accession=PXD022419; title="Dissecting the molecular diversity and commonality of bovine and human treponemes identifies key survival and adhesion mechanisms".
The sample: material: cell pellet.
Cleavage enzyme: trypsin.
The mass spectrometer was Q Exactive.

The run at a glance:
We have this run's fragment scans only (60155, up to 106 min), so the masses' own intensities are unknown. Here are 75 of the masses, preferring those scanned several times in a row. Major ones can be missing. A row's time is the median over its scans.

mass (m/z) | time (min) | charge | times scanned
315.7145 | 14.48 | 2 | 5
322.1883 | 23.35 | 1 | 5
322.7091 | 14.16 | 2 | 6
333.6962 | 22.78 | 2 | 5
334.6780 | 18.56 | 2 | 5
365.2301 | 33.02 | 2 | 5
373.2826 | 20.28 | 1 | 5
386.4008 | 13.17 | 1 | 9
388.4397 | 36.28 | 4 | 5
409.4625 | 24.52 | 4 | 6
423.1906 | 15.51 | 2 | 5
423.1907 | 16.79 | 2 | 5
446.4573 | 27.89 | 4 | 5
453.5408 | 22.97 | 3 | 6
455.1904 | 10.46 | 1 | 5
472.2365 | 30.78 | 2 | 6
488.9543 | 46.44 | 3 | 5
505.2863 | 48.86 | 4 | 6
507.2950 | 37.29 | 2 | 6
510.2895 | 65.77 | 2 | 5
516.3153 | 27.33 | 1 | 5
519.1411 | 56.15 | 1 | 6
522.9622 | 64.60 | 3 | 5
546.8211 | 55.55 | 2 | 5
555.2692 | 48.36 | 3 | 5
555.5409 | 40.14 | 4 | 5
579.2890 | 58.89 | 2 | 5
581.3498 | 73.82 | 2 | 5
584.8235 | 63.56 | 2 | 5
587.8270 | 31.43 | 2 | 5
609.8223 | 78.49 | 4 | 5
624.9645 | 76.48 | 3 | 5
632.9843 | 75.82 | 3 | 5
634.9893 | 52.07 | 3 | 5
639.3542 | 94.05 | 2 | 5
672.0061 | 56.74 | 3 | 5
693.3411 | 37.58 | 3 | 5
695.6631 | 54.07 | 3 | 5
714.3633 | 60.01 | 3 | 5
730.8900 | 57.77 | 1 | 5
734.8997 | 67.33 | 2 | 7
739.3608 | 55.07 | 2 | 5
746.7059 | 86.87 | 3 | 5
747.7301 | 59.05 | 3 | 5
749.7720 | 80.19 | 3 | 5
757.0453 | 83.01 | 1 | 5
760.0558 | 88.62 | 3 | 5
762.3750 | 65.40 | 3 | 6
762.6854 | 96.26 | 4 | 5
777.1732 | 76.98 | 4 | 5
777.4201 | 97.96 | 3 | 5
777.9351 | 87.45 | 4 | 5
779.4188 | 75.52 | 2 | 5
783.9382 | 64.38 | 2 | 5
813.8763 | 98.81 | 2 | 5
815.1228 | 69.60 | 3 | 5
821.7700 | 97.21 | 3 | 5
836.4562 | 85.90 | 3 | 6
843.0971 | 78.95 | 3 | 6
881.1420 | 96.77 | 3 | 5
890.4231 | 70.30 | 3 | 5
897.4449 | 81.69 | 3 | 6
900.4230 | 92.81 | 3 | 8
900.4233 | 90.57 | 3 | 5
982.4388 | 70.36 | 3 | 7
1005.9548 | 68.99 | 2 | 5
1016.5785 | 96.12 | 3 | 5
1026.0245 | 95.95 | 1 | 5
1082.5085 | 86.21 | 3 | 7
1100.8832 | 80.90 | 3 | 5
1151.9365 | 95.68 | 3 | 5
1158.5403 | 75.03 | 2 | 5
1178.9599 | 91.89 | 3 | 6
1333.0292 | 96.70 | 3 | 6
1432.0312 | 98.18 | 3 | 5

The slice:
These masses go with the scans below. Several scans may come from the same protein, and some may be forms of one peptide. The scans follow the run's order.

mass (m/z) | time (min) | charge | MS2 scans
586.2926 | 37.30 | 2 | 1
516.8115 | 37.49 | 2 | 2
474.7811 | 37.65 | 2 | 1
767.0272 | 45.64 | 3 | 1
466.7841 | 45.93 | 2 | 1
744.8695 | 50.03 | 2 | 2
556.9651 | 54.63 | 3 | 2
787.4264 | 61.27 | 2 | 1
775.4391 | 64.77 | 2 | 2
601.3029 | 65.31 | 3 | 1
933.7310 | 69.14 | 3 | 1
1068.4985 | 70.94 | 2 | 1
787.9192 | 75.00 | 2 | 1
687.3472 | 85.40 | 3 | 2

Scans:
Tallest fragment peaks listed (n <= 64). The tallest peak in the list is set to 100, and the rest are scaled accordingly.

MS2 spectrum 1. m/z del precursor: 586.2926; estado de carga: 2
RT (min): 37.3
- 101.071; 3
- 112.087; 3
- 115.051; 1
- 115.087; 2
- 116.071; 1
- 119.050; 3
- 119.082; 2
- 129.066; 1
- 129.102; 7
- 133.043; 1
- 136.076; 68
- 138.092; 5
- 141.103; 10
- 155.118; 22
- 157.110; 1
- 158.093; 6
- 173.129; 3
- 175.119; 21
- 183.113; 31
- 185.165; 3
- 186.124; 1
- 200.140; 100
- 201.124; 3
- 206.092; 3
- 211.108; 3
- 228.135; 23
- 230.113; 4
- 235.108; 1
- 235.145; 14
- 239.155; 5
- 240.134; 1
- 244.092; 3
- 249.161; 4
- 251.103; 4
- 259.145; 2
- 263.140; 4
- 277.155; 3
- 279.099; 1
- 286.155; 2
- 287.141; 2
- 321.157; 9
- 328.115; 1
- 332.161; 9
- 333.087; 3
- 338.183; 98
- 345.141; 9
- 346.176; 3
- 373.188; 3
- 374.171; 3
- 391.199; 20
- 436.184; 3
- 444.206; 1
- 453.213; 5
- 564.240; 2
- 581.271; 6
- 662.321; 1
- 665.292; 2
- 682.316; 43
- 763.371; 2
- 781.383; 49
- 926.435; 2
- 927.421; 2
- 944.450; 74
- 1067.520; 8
Candidates:
1) NLYVTQDYR	99%
Assignments: 175.119 (y(1)+), 338.183 (y(2)+), 453.213 (y(3)+), 581.271 (y(4)+), 682.316 (y(5)+), 781.383 (y(6)+), 944.450 (y(7)+), 228.135 (b(2)+), 391.199 (b(3)+), 157.110 (y(1)-H2O+), 158.093 (y(1)-NH3+), 321.157 (y(2)-NH3+), 436.184 (y(3)-NH3+), 564.240 (y(4)-NH3+), 665.292 (y(5)-NH3+), 763.371 (y(6)-H2O+), 926.435 (y(7)-H2O+), 927.421 (y(7)-NH3+), 211.108 (b(2)-NH3+), 373.188 (b(3)-H2O+), 374.171 (b(3)-NH3+), 200.140 (a(2)+), 173.129 (internal VT-CO), 183.113 (internal VT-H2O), 201.124 (internal VT), 230.113 (internal TQ), 235.145 (internal YV-CO), 244.092 (internal QD), 249.161 (internal LY-CO), 251.103 (internal DY-CO), 263.140 (internal YV), 277.155 (internal LY), 279.099 (internal DY), 345.141 (internal TQD), 101.071 (imm Q), 112.087 (imm R-NH3), 136.076 (imm Y)

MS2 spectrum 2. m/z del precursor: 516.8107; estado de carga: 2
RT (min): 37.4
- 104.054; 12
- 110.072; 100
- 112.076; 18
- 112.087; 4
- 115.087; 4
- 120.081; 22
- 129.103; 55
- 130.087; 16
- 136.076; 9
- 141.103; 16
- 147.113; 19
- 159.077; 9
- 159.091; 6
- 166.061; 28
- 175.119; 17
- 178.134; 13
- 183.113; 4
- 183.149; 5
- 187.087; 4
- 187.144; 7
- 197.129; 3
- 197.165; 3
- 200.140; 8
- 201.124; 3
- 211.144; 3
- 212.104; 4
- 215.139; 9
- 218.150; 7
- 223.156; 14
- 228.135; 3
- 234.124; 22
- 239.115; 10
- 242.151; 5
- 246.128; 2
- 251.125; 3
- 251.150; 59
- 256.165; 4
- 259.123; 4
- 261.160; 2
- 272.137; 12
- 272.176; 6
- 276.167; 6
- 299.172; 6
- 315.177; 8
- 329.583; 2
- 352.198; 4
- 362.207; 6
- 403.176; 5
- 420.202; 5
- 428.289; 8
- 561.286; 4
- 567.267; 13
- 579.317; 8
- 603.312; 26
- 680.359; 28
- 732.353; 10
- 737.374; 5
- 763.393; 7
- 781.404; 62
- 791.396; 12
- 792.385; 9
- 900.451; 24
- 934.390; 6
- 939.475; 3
Candidates:
1) KLDFTPIAK	90%
Assignments: 147.113 (y(1)+), 218.150 (y(2)+), 428.289 (y(4)+), 129.103 (y(1)-H2O+), 130.087 (y(1)-NH3+), 200.140 (y(2)-H2O+), 201.124 (y(2)-NH3+), 256.165 (y(5)-H2O++), 120.081 (imm F)
Looks chimeric with: LHTLFMNR/2 at m/z 516.28, with 175.119 (y(1)+), 251.150 (b(2)+), 352.198 (b(3)+), 420.202 (y(3)+), 567.267 (y(4)+), 680.359 (y(5)+), 781.404 (y(6)+)

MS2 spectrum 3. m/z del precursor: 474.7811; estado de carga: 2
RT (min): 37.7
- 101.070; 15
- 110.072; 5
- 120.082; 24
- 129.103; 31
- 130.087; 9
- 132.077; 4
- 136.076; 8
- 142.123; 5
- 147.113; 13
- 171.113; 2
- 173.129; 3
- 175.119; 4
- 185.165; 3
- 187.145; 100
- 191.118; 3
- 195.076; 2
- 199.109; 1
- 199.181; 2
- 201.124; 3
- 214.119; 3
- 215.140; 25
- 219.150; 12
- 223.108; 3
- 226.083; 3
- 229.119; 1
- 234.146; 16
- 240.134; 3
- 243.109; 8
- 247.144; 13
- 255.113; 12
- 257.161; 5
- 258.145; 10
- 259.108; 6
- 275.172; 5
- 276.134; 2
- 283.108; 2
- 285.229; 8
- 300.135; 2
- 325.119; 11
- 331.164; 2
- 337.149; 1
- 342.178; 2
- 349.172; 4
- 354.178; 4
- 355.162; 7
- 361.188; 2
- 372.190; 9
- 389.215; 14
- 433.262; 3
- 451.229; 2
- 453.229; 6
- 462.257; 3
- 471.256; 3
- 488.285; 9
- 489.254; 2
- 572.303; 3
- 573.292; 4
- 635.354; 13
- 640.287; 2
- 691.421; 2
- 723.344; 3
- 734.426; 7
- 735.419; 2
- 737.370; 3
Candidates:
1) TLVFVNQK	99%
Assignments: 147.113 (y(1)+), 275.172 (y(2)+), 389.215 (y(3)+), 488.285 (y(4)+), 635.354 (y(5)+), 734.426 (y(6)+), 215.140 (b(2)+), 129.103 (y(1)-H2O+), 130.087 (y(1)-NH3+), 257.161 (y(2)-H2O+), 258.145 (y(2)-NH3+), 372.190 (y(3)-NH3+), 471.256 (y(4)-NH3+), 187.145 (a(2)+), 214.119 (internal VN), 219.150 (internal VF-CO), 243.109 (internal NQ), 247.144 (internal VF), 342.178 (internal VNQ), 361.188 (internal FVN), 101.070 (imm Q), 120.082 (imm F)

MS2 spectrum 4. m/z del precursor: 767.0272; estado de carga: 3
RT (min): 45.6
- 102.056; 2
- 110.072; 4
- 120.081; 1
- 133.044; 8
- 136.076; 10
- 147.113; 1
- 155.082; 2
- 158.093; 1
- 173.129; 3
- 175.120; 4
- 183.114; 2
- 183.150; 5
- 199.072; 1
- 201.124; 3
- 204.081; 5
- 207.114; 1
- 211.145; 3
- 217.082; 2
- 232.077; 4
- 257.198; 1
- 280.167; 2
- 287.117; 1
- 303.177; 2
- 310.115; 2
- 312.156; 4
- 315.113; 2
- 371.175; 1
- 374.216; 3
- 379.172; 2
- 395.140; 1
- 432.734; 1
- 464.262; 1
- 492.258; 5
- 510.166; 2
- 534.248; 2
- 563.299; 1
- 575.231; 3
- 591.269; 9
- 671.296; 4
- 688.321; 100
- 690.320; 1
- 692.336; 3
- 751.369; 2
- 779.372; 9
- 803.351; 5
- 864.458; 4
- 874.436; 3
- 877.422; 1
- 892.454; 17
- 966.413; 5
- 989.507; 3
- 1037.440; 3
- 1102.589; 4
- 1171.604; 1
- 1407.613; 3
Candidates:
1) LSEAPSHGLPIC[+57.0215]AYDPGC[+57.0215]AGAR	99%
Assignments: 175.120 (y(1)+), 303.177 (y(3)+), 374.216 (y(4)+), 534.248 (y(5)+), 591.269 (y(6)+), 688.321 (y(7)+), 803.351 (y(8)+), 966.413 (y(9)+), 1037.440 (y(10)+), 1407.613 (y(13)+), 201.124 (b(2)+), 779.372 (b(8)+), 892.454 (b(9)+), 989.507 (b(10)+), 1102.589 (b(11)+), 158.093 (y(1)-NH3+), 671.296 (y(7)-NH3+), 183.114 (b(2)-H2O+), 312.156 (b(3)-H2O+), 874.436 (b(9)-H2O+), 173.129 (a(2)+), 864.458 (a(9)+), 155.082 (internal PG), 183.150 (internal LP-CO), 199.072 (internal SE-H2O), 204.081 (internal C[+57.0215]A-CO), 211.145 (internal LP), 217.082 (internal SE), 232.077 (internal C[+57.0215]A), 315.113 (internal PGC[+57.0215]), 371.175 (internal PIC[+57.0215]), 379.172 (internal PSHG), 395.140 (internal C[+57.0215]AY), 492.258 (internal PSHGL), 510.166 (internal C[+57.0215]AYD), 102.056 (imm E), 110.072 (imm H), 133.044 (imm C(cam)), 136.076 (imm Y)

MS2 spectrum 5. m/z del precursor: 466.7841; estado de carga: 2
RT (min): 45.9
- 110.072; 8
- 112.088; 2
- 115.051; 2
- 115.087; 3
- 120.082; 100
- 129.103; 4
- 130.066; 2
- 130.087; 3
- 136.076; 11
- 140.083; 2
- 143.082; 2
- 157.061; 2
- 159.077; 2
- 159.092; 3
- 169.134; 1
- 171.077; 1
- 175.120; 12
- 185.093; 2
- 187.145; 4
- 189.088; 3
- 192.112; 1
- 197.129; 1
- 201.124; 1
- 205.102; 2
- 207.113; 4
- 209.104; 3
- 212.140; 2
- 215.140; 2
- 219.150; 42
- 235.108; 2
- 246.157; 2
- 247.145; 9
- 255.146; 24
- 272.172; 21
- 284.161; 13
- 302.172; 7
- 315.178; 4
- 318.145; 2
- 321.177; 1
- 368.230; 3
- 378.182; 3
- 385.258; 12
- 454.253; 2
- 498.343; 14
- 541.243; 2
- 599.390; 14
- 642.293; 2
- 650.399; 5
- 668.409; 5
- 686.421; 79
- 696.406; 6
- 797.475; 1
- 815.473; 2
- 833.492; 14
Candidates:
1) VFSTIIPR	99%
Assignments: 175.120 (y(1)+), 272.172 (y(2)+), 385.258 (y(3)+), 498.343 (y(4)+), 599.390 (y(5)+), 686.421 (y(6)+), 833.492 (y(7)+), 247.145 (b(2)+), 255.146 (y(2)-NH3+), 368.230 (y(3)-NH3+), 668.409 (y(6)-H2O+), 815.473 (y(7)-H2O+), 219.150 (a(2)+), 171.077 (internal ST-H2O), 187.145 (internal TI-CO), 189.088 (internal ST), 197.129 (internal TI-H2O), 207.113 (internal FS-CO), 215.140 (internal TI), 235.108 (internal FS), 284.161 (internal STI-H2O), 302.172 (internal STI), 112.088 (imm R-NH3), 120.082 (imm F)

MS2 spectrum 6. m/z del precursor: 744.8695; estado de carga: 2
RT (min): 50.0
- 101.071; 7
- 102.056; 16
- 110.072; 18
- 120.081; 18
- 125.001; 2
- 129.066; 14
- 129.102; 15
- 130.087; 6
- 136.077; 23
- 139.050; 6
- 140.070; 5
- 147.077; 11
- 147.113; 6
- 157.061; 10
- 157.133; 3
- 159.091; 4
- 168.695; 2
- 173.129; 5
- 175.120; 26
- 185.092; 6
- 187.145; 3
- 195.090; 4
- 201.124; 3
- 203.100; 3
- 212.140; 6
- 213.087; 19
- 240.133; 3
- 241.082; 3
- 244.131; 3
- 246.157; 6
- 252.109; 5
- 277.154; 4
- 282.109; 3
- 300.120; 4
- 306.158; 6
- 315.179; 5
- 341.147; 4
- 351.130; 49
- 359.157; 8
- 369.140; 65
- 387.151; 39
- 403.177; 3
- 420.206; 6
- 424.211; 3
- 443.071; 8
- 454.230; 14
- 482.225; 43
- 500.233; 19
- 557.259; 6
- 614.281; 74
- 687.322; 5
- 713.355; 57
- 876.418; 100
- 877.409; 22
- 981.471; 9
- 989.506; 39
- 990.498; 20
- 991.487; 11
Candidates:
1) [-17.0265]-QTSSLLYVGHNMR	99%
Assignments: 175.120 (y(1)+), 306.158 (y(2)+), 420.206 (y(3)+), 557.259 (y(4)+), 614.281 (y(5)+), 713.355 (y(6)+), 876.418 (y(7)+), 989.506 (y(8)+), 213.087 (b(2)+), 300.120 (b(3)+), 387.151 (b(4)+), 500.233 (b(5)+), 403.177 (y(3)-NH3+), 282.109 (b(3)-H2O+), 369.140 (b(4)-H2O+), 482.225 (b(5)-H2O+), 185.092 (a(2)+), 359.157 (a(4)+), 173.129 (internal SL-CO), 195.090 (internal GH), 201.124 (internal SL), 252.109 (internal HN), 277.154 (internal LY), 101.071 (imm Q), 110.072 (imm H), 136.077 (imm Y)

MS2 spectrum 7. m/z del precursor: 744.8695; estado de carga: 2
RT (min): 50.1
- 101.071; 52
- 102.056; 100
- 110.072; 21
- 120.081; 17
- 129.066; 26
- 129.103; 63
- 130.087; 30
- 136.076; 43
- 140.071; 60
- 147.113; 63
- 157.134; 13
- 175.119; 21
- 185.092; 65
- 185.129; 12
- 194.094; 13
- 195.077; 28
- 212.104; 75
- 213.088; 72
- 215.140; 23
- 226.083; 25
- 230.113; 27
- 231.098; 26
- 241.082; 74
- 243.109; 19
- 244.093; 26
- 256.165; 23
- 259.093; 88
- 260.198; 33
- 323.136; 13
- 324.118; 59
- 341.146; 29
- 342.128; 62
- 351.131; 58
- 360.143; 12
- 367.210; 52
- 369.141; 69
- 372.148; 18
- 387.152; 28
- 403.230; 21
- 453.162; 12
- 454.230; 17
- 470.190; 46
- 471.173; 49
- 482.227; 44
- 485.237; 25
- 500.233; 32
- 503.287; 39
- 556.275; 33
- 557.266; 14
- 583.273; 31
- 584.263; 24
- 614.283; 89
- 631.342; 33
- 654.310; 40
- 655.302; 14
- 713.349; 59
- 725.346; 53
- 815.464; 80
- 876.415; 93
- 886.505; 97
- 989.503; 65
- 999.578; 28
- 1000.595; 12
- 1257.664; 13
Same precursor as scan 6 and at about the same time. Shared peaks include scan 6's b(4)+, b(5)+, y(1)+, y(4)+, y(5)+, y(6)+, y(7)+ and y(8)+.
Candidates:
1) [-17.0265]-QTSSLLYVGHNMR	99%
Assignments: 175.119 (y(1)+), 557.266 (y(4)+), 614.283 (y(5)+), 713.349 (y(6)+), 876.415 (y(7)+), 989.503 (y(8)+), 213.088 (b(2)+), 387.152 (b(4)+), 500.233 (b(5)+), 195.077 (b(2)-H2O+), 369.141 (b(4)-H2O+), 482.227 (b(5)-H2O+), 185.092 (a(2)+), 101.071 (imm Q), 110.072 (imm H), 136.076 (imm Y)
Looks chimeric with: QTEELAALQNEIK/2 at m/z 743.89, with 147.113 (y(1)+), 230.113 (b(2)+), 260.198 (y(2)+), 503.287 (y(4)+), 631.342 (y(5)+), 815.464 (y(7)+), 886.505 (y(8)+), 1257.664 (y(11)+)

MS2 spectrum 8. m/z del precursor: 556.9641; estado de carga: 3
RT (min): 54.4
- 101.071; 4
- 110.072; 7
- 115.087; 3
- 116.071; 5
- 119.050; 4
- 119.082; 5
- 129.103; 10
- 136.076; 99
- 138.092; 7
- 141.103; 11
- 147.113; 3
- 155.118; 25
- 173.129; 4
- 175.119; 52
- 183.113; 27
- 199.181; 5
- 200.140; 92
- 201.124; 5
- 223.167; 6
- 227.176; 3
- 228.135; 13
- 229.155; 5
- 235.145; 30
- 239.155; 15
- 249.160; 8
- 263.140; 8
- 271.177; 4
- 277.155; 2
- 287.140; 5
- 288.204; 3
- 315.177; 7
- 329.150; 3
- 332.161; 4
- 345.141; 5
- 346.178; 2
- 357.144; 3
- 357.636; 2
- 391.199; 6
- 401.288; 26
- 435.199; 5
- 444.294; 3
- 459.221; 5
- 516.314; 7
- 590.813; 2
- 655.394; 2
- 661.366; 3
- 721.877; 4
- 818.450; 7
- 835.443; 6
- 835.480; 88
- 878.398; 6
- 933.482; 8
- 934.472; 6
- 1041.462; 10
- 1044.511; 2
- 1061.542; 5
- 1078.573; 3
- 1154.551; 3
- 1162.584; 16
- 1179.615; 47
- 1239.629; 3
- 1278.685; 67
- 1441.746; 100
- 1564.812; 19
Against scan 1, the neutral mass is about 497.30 Da heavier. Shared peaks include scan 1's b(2)+, b(3)+ and y(1)+. Moved by the same mass: that scan's y(2)+ to 835.480 (y(6)+ here), y(4)+ to 1078.573 (y(8)+ here), y(5)+ to 1179.615 (y(9)+ here), y(6)+ to 1278.685 (y(10)+ here), y(7)+ to 1441.746 (y(11)+ here).
Candidates:
1) NLYVTQDYRDLLR	99%
Assignments: 175.119 (y(1)+), 288.204 (y(2)+), 401.288 (y(3)+), 516.314 (y(4)+), 835.480 (y(6)+), 1078.573 (y(8)+), 1179.615 (y(9)+), 1278.685 (y(10)+), 1441.746 (y(11)+), 228.135 (b(2)+), 391.199 (b(3)+), 271.177 (y(2)-NH3+), 655.394 (y(5)-NH3+), 818.450 (y(6)-NH3+), 933.482 (y(7)-NH3+), 1061.542 (y(8)-NH3+), 1162.584 (y(9)-NH3+), 200.140 (a(2)+), 173.129 (internal VT-CO), 183.113 (internal VT-H2O), 199.181 (internal LL-CO), 201.124 (internal VT), 227.176 (internal LL), 235.145 (internal YV-CO), 249.160 (internal LY-CO), 263.140 (internal YV), 277.155 (internal LY), 345.141 (internal TQD), 435.199 (internal DYR), 101.071 (imm Q), 136.076 (imm Y)

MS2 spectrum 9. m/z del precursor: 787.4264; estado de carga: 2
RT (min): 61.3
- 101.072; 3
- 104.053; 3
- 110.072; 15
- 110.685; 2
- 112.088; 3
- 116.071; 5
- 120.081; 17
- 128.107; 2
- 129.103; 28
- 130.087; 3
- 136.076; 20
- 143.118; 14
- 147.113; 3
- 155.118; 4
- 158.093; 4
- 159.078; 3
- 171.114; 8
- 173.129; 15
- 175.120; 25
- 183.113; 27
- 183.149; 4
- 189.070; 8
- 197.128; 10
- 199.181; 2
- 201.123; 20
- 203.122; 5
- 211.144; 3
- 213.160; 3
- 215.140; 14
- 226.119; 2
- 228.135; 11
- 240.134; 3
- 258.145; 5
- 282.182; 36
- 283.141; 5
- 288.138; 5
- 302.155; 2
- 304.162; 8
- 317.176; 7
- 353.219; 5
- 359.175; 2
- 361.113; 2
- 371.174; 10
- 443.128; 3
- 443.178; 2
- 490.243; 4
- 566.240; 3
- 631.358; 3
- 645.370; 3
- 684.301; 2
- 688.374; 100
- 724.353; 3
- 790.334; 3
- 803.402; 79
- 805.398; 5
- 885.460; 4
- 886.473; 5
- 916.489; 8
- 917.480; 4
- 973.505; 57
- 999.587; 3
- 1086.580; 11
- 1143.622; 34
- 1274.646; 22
Candidates:
1) VTVMGLGLN[+0.9840]GGGLASAR	99%
Assignments: 175.120 (y(1)+), 631.358 (y(7)+), 688.374 (y(8)+), 803.402 (y(9)+), 916.489 (y(10)+), 973.505 (y(11)+), 1086.580 (y(12)+), 1143.622 (y(13)+), 1274.646 (y(14)+), 201.123 (b(2)+), 886.473 (b(9)+), 158.093 (y(1)-NH3+), 183.113 (b(2)-H2O+), 282.182 (b(3)-H2O+), 173.129 (a(2)+), 143.118 (internal GL-CO), 159.078 (internal AS), 171.114 (internal GL), 189.070 (internal MG), 228.135 (internal GLG), 288.138 (internal VMG), 302.155 (internal MGL), 359.175 (internal MGLG), 104.053 (imm M), 112.088 (imm R-NH3)

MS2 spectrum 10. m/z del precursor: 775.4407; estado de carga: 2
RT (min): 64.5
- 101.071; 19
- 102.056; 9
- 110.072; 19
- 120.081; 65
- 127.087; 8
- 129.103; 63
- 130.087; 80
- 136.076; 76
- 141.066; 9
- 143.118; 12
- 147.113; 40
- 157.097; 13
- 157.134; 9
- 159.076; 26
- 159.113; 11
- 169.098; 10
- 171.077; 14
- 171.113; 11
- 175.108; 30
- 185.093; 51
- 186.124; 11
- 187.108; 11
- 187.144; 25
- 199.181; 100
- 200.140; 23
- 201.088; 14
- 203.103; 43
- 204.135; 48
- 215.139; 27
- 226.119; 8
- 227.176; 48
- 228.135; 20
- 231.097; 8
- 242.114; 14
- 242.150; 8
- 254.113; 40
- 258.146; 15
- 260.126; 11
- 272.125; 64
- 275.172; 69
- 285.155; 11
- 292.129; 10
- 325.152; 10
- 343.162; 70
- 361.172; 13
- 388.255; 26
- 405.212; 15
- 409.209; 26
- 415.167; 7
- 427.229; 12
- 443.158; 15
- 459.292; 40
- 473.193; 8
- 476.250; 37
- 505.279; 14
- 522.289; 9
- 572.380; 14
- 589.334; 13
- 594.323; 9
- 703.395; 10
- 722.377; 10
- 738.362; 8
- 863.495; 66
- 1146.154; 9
Candidates:
1) TTSAVNLGAYLALAGK	90%
Assignments: 147.113 (y(1)+), 204.135 (y(2)+), 275.172 (y(3)+), 388.255 (y(4)+), 459.292 (y(5)+), 572.380 (y(6)+), 863.495 (y(9)+), 203.103 (b(2)+), 361.172 (b(4)+), 129.103 (y(1)-H2O+), 130.087 (y(1)-NH3+), 186.124 (y(2)-H2O+), 187.108 (y(2)-NH3+), 258.146 (y(3)-NH3+), 185.093 (b(2)-H2O+), 272.125 (b(3)-H2O+), 343.162 (b(4)-H2O+), 175.108 (a(2)+), 141.066 (internal SA-H2O), 143.118 (internal AV-CO), 159.076 (internal SA), 171.113 (internal AV), 200.140 (internal NL-CO), 228.135 (internal NL), 242.114 (internal TSA-H2O), 242.150 (internal LGA), 260.126 (internal TSA), 285.155 (internal AVN), 292.129 (internal GAY), 405.212 (internal LGAY), 136.076 (imm Y)

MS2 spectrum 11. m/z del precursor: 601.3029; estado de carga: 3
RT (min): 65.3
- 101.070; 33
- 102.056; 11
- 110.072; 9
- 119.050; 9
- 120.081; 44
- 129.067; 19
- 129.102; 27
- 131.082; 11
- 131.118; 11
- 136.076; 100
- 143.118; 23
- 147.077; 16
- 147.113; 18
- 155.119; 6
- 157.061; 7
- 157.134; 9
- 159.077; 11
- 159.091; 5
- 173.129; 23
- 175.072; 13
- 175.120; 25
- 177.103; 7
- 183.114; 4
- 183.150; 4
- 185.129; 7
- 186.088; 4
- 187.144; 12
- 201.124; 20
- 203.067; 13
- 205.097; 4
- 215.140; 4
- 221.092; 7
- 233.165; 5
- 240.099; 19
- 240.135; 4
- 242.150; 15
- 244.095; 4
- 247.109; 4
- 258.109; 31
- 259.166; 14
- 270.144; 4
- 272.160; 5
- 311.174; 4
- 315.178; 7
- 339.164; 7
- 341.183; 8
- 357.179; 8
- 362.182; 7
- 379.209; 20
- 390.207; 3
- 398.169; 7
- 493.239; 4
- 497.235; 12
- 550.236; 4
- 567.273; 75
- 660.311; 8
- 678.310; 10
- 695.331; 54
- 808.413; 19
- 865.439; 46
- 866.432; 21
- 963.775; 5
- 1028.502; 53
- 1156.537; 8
Candidates:
1) SSTVSALQYGLQGMGFR	99%
Assignments: 175.120 (y(1)+), 379.209 (y(3)+), 567.273 (y(5)+), 695.331 (y(6)+), 808.413 (y(7)+), 865.439 (y(8)+), 1028.502 (y(9)+), 175.072 (b(2)+), 362.182 (y(3)-NH3+), 678.310 (y(6)-NH3+), 157.061 (b(2)-H2O+), 258.109 (b(3)-H2O+), 357.179 (b(4)-H2O+), 147.077 (a(2)+), 131.082 (internal SA-CO), 157.134 (internal AL-CO), 159.077 (internal SA), 173.129 (internal TV-CO), 177.103 (internal GF-CO), 183.114 (internal TV-H2O), 185.129 (internal AL), 186.088 (internal QG), 201.124 (internal TV), 205.097 (internal GF), 221.092 (internal YG), 242.150 (internal LQ), 272.160 (internal SAL), 101.070 (imm Q), 120.081 (imm F), 136.076 (imm Y)

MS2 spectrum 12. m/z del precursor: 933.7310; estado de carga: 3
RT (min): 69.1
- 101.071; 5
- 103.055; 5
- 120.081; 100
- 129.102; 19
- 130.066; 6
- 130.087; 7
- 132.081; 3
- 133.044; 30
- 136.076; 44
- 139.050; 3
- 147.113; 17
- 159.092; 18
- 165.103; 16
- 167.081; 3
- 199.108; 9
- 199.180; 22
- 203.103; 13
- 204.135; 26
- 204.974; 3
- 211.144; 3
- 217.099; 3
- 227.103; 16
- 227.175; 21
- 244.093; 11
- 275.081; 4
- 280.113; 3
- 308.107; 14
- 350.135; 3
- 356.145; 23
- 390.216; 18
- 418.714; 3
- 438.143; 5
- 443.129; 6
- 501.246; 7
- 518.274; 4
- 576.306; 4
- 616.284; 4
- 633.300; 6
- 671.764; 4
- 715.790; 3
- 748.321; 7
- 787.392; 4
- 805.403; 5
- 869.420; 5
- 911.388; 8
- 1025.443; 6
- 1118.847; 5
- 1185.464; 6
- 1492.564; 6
Candidates:
1) LLYADQTPEEFC[+57.0215]FC[+57.0215]NYDDQWGK	99%
Assignments: 147.113 (y(1)+), 204.135 (y(2)+), 390.216 (y(3)+), 518.274 (y(4)+), 633.300 (y(5)+), 748.321 (y(6)+), 911.388 (y(7)+), 1025.443 (y(8)+), 1185.464 (y(9)+), 1492.564 (y(11)+), 227.175 (b(2)+), 576.306 (b(5)+), 805.403 (b(7)+), 129.102 (y(1)-H2O+), 130.087 (y(1)-NH3+), 501.246 (y(4)-NH3+), 787.392 (b(7)-H2O+), 199.180 (a(2)+), 199.108 (internal TP), 227.103 (internal PE), 244.093 (internal DQ), 275.081 (internal C[+57.0215]N), 280.113 (internal FC[+57.0215]-CO), 308.107 (internal FC[+57.0215]), 350.135 (internal YAD), 356.145 (internal PEE), 438.143 (internal C[+57.0215]NY), 101.071 (imm Q), 120.081 (imm F), 133.044 (imm C(cam)), 136.076 (imm Y), 159.092 (imm W)

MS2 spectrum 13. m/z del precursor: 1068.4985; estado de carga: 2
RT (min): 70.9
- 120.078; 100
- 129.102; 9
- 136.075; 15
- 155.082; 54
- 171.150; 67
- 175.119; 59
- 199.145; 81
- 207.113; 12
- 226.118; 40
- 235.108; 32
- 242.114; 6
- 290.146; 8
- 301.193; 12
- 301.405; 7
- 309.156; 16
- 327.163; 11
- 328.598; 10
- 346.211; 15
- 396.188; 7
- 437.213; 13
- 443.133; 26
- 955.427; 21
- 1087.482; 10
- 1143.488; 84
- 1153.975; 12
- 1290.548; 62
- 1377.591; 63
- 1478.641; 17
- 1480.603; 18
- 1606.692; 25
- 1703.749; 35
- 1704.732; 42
Candidates:
1) VVFSPGATSFGMFQNEFDR	99%
Assignments: 175.119 (y(1)+), 290.146 (y(2)+), 437.213 (y(3)+), 955.427 (y(7)+), 1143.488 (y(9)+), 1290.548 (y(10)+), 1377.591 (y(11)+), 1478.641 (y(12)+), 1606.692 (y(14)+), 1703.749 (y(15)+), 199.145 (b(2)+), 346.211 (b(3)+), 171.150 (a(2)+), 155.082 (internal PG), 207.113 (internal FS-CO), 226.118 (internal PGA), 235.108 (internal FS), 242.114 (internal SPG), 120.078 (imm F)

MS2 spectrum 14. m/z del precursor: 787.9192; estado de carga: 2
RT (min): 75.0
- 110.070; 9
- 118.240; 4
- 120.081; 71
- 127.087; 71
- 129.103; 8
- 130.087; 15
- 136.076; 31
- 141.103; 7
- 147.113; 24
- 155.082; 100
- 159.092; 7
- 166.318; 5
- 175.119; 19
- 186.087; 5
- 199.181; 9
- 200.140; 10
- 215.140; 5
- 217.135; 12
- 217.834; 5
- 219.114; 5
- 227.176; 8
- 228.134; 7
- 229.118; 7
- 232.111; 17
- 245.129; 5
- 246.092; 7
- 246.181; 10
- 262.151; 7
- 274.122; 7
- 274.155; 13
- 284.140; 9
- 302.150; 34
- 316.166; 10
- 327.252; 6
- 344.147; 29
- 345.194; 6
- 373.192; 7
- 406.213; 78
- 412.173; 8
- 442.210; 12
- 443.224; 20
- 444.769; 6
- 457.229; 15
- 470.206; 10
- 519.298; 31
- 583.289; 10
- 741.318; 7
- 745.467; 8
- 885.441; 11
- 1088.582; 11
Candidates:
1) GPFANLDDLLIC[+57.0215]VK	99%
Assignments: 147.113 (y(1)+), 246.181 (y(2)+), 406.213 (y(3)+), 519.298 (y(4)+), 745.467 (y(6)+), 155.082 (b(2)+), 302.150 (b(3)+), 373.192 (b(4)+), 129.103 (y(1)-H2O+), 130.087 (y(1)-NH3+), 284.140 (b(3)-H2O+), 470.206 (b(5)-NH3+), 583.289 (b(6)-NH3+), 127.087 (a(2)+), 274.155 (a(3)+), 345.194 (a(4)+), 186.087 (internal AN), 199.181 (internal LL-CO), 200.140 (internal NL-CO), 217.135 (internal PF-CO), 219.114 (internal FA), 227.176 (internal LL), 228.134 (internal NL), 229.118 (internal LD), 245.129 (internal PF), 274.122 (internal IC[+57.0215]), 316.166 (internal PFA), 344.147 (internal LDD), 457.229 (internal LDDL), 120.081 (imm F)

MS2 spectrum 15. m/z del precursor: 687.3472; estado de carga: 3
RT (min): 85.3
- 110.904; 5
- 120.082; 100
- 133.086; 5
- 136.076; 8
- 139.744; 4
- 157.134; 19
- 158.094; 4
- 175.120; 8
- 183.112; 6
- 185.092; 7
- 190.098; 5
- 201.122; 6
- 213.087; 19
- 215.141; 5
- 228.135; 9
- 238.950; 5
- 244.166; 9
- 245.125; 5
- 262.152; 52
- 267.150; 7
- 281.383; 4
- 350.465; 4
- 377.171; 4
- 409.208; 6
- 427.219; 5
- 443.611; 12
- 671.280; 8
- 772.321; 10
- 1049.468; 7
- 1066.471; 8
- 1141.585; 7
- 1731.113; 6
Candidates:
1) LNPDLTIGGIFFTMYDSR	90%
Assignments: 175.120 (y(1)+), 262.152 (y(2)+), 671.280 (y(5)+), 772.321 (y(6)+), 1066.471 (y(8)+), 228.135 (b(2)+), 158.094 (y(1)-NH3+), 245.125 (y(2)-NH3+), 185.092 (internal PD-CO), 213.087 (internal PD), 215.141 (internal LT), 427.219 (internal PDLT), 120.082 (imm F), 136.076 (imm Y)

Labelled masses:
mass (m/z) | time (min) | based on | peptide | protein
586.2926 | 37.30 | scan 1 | NLYVTQDYR | Gfo/Idh/MocA family oxidoreductase (A0AAE6IW30)
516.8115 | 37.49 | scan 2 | KLDFTPIAK | murD
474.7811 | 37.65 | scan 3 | TLVFVNQK | Protein Soj homolog (A0A0B7H162)
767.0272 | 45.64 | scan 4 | LSEAPSHGLPIC[+57.0215]AYDPGC[+57.0215]AGAR | Protein Soj homolog (A0A0B7H162)
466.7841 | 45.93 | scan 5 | VFSTIIPR | Protein Soj homolog (A0A0B7H162)
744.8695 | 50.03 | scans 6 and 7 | [-17.0265]-QTSSLLYVGHNMR | Gfo/Idh/MocA family oxidoreductase (A0AAE6IW30)
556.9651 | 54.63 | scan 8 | NLYVTQDYRDLLR | Gfo/Idh/MocA family oxidoreductase (A0AAE6IW30)
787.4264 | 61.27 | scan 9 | VTVMGLGLN[+0.9840]GGGLASAR | murD
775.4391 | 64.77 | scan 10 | TTSAVNLGAYLALAGK | Protein Soj homolog (A0A0B7H162)
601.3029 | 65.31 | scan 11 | SSTVSALQYGLQGMGFR | murD
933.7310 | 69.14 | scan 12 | LLYADQTPEEFC[+57.0215]FC[+57.0215]NYDDQWGK | murD
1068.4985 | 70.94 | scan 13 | VVFSPGATSFGMFQNEFDR | murD
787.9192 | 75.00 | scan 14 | GPFANLDDLLIC[+57.0215]VK | murD
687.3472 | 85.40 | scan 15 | LNPDLTIGGIFFTMYDSR | Protein Soj homolog (A0A0B7H162)

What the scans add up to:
- Scans 1, 6, 7 and 8: 3 peptides of Gfo/Idh/MocA family oxidoreductase (FUT82_16475, A0AAE6IW30, Treponema phagedenis). These scans cover residues 52-64 and 116-128 of its 392 residues.
- Scans 2, 9, 11, 12, 13 and 14: 6 peptides of UDP-N-acetylmuramoylalanine--D-glutamate ligase (murD, A0AAE6IUK7, Treponema phagedenis). These scans cover residues 13-29, 125-141, 213-234, 386-394, 426-439 and 448-466 of its 480 residues.
- Scans 3, 4, 5, 10 and 15: 5 peptides of Protein Soj homolog (TPHV1_510037, A0A0B7H162, Treponema phagedenis). These scans cover residues 24-31, 37-52, 190-207, 226-233 and 237-258 of its 274 residues.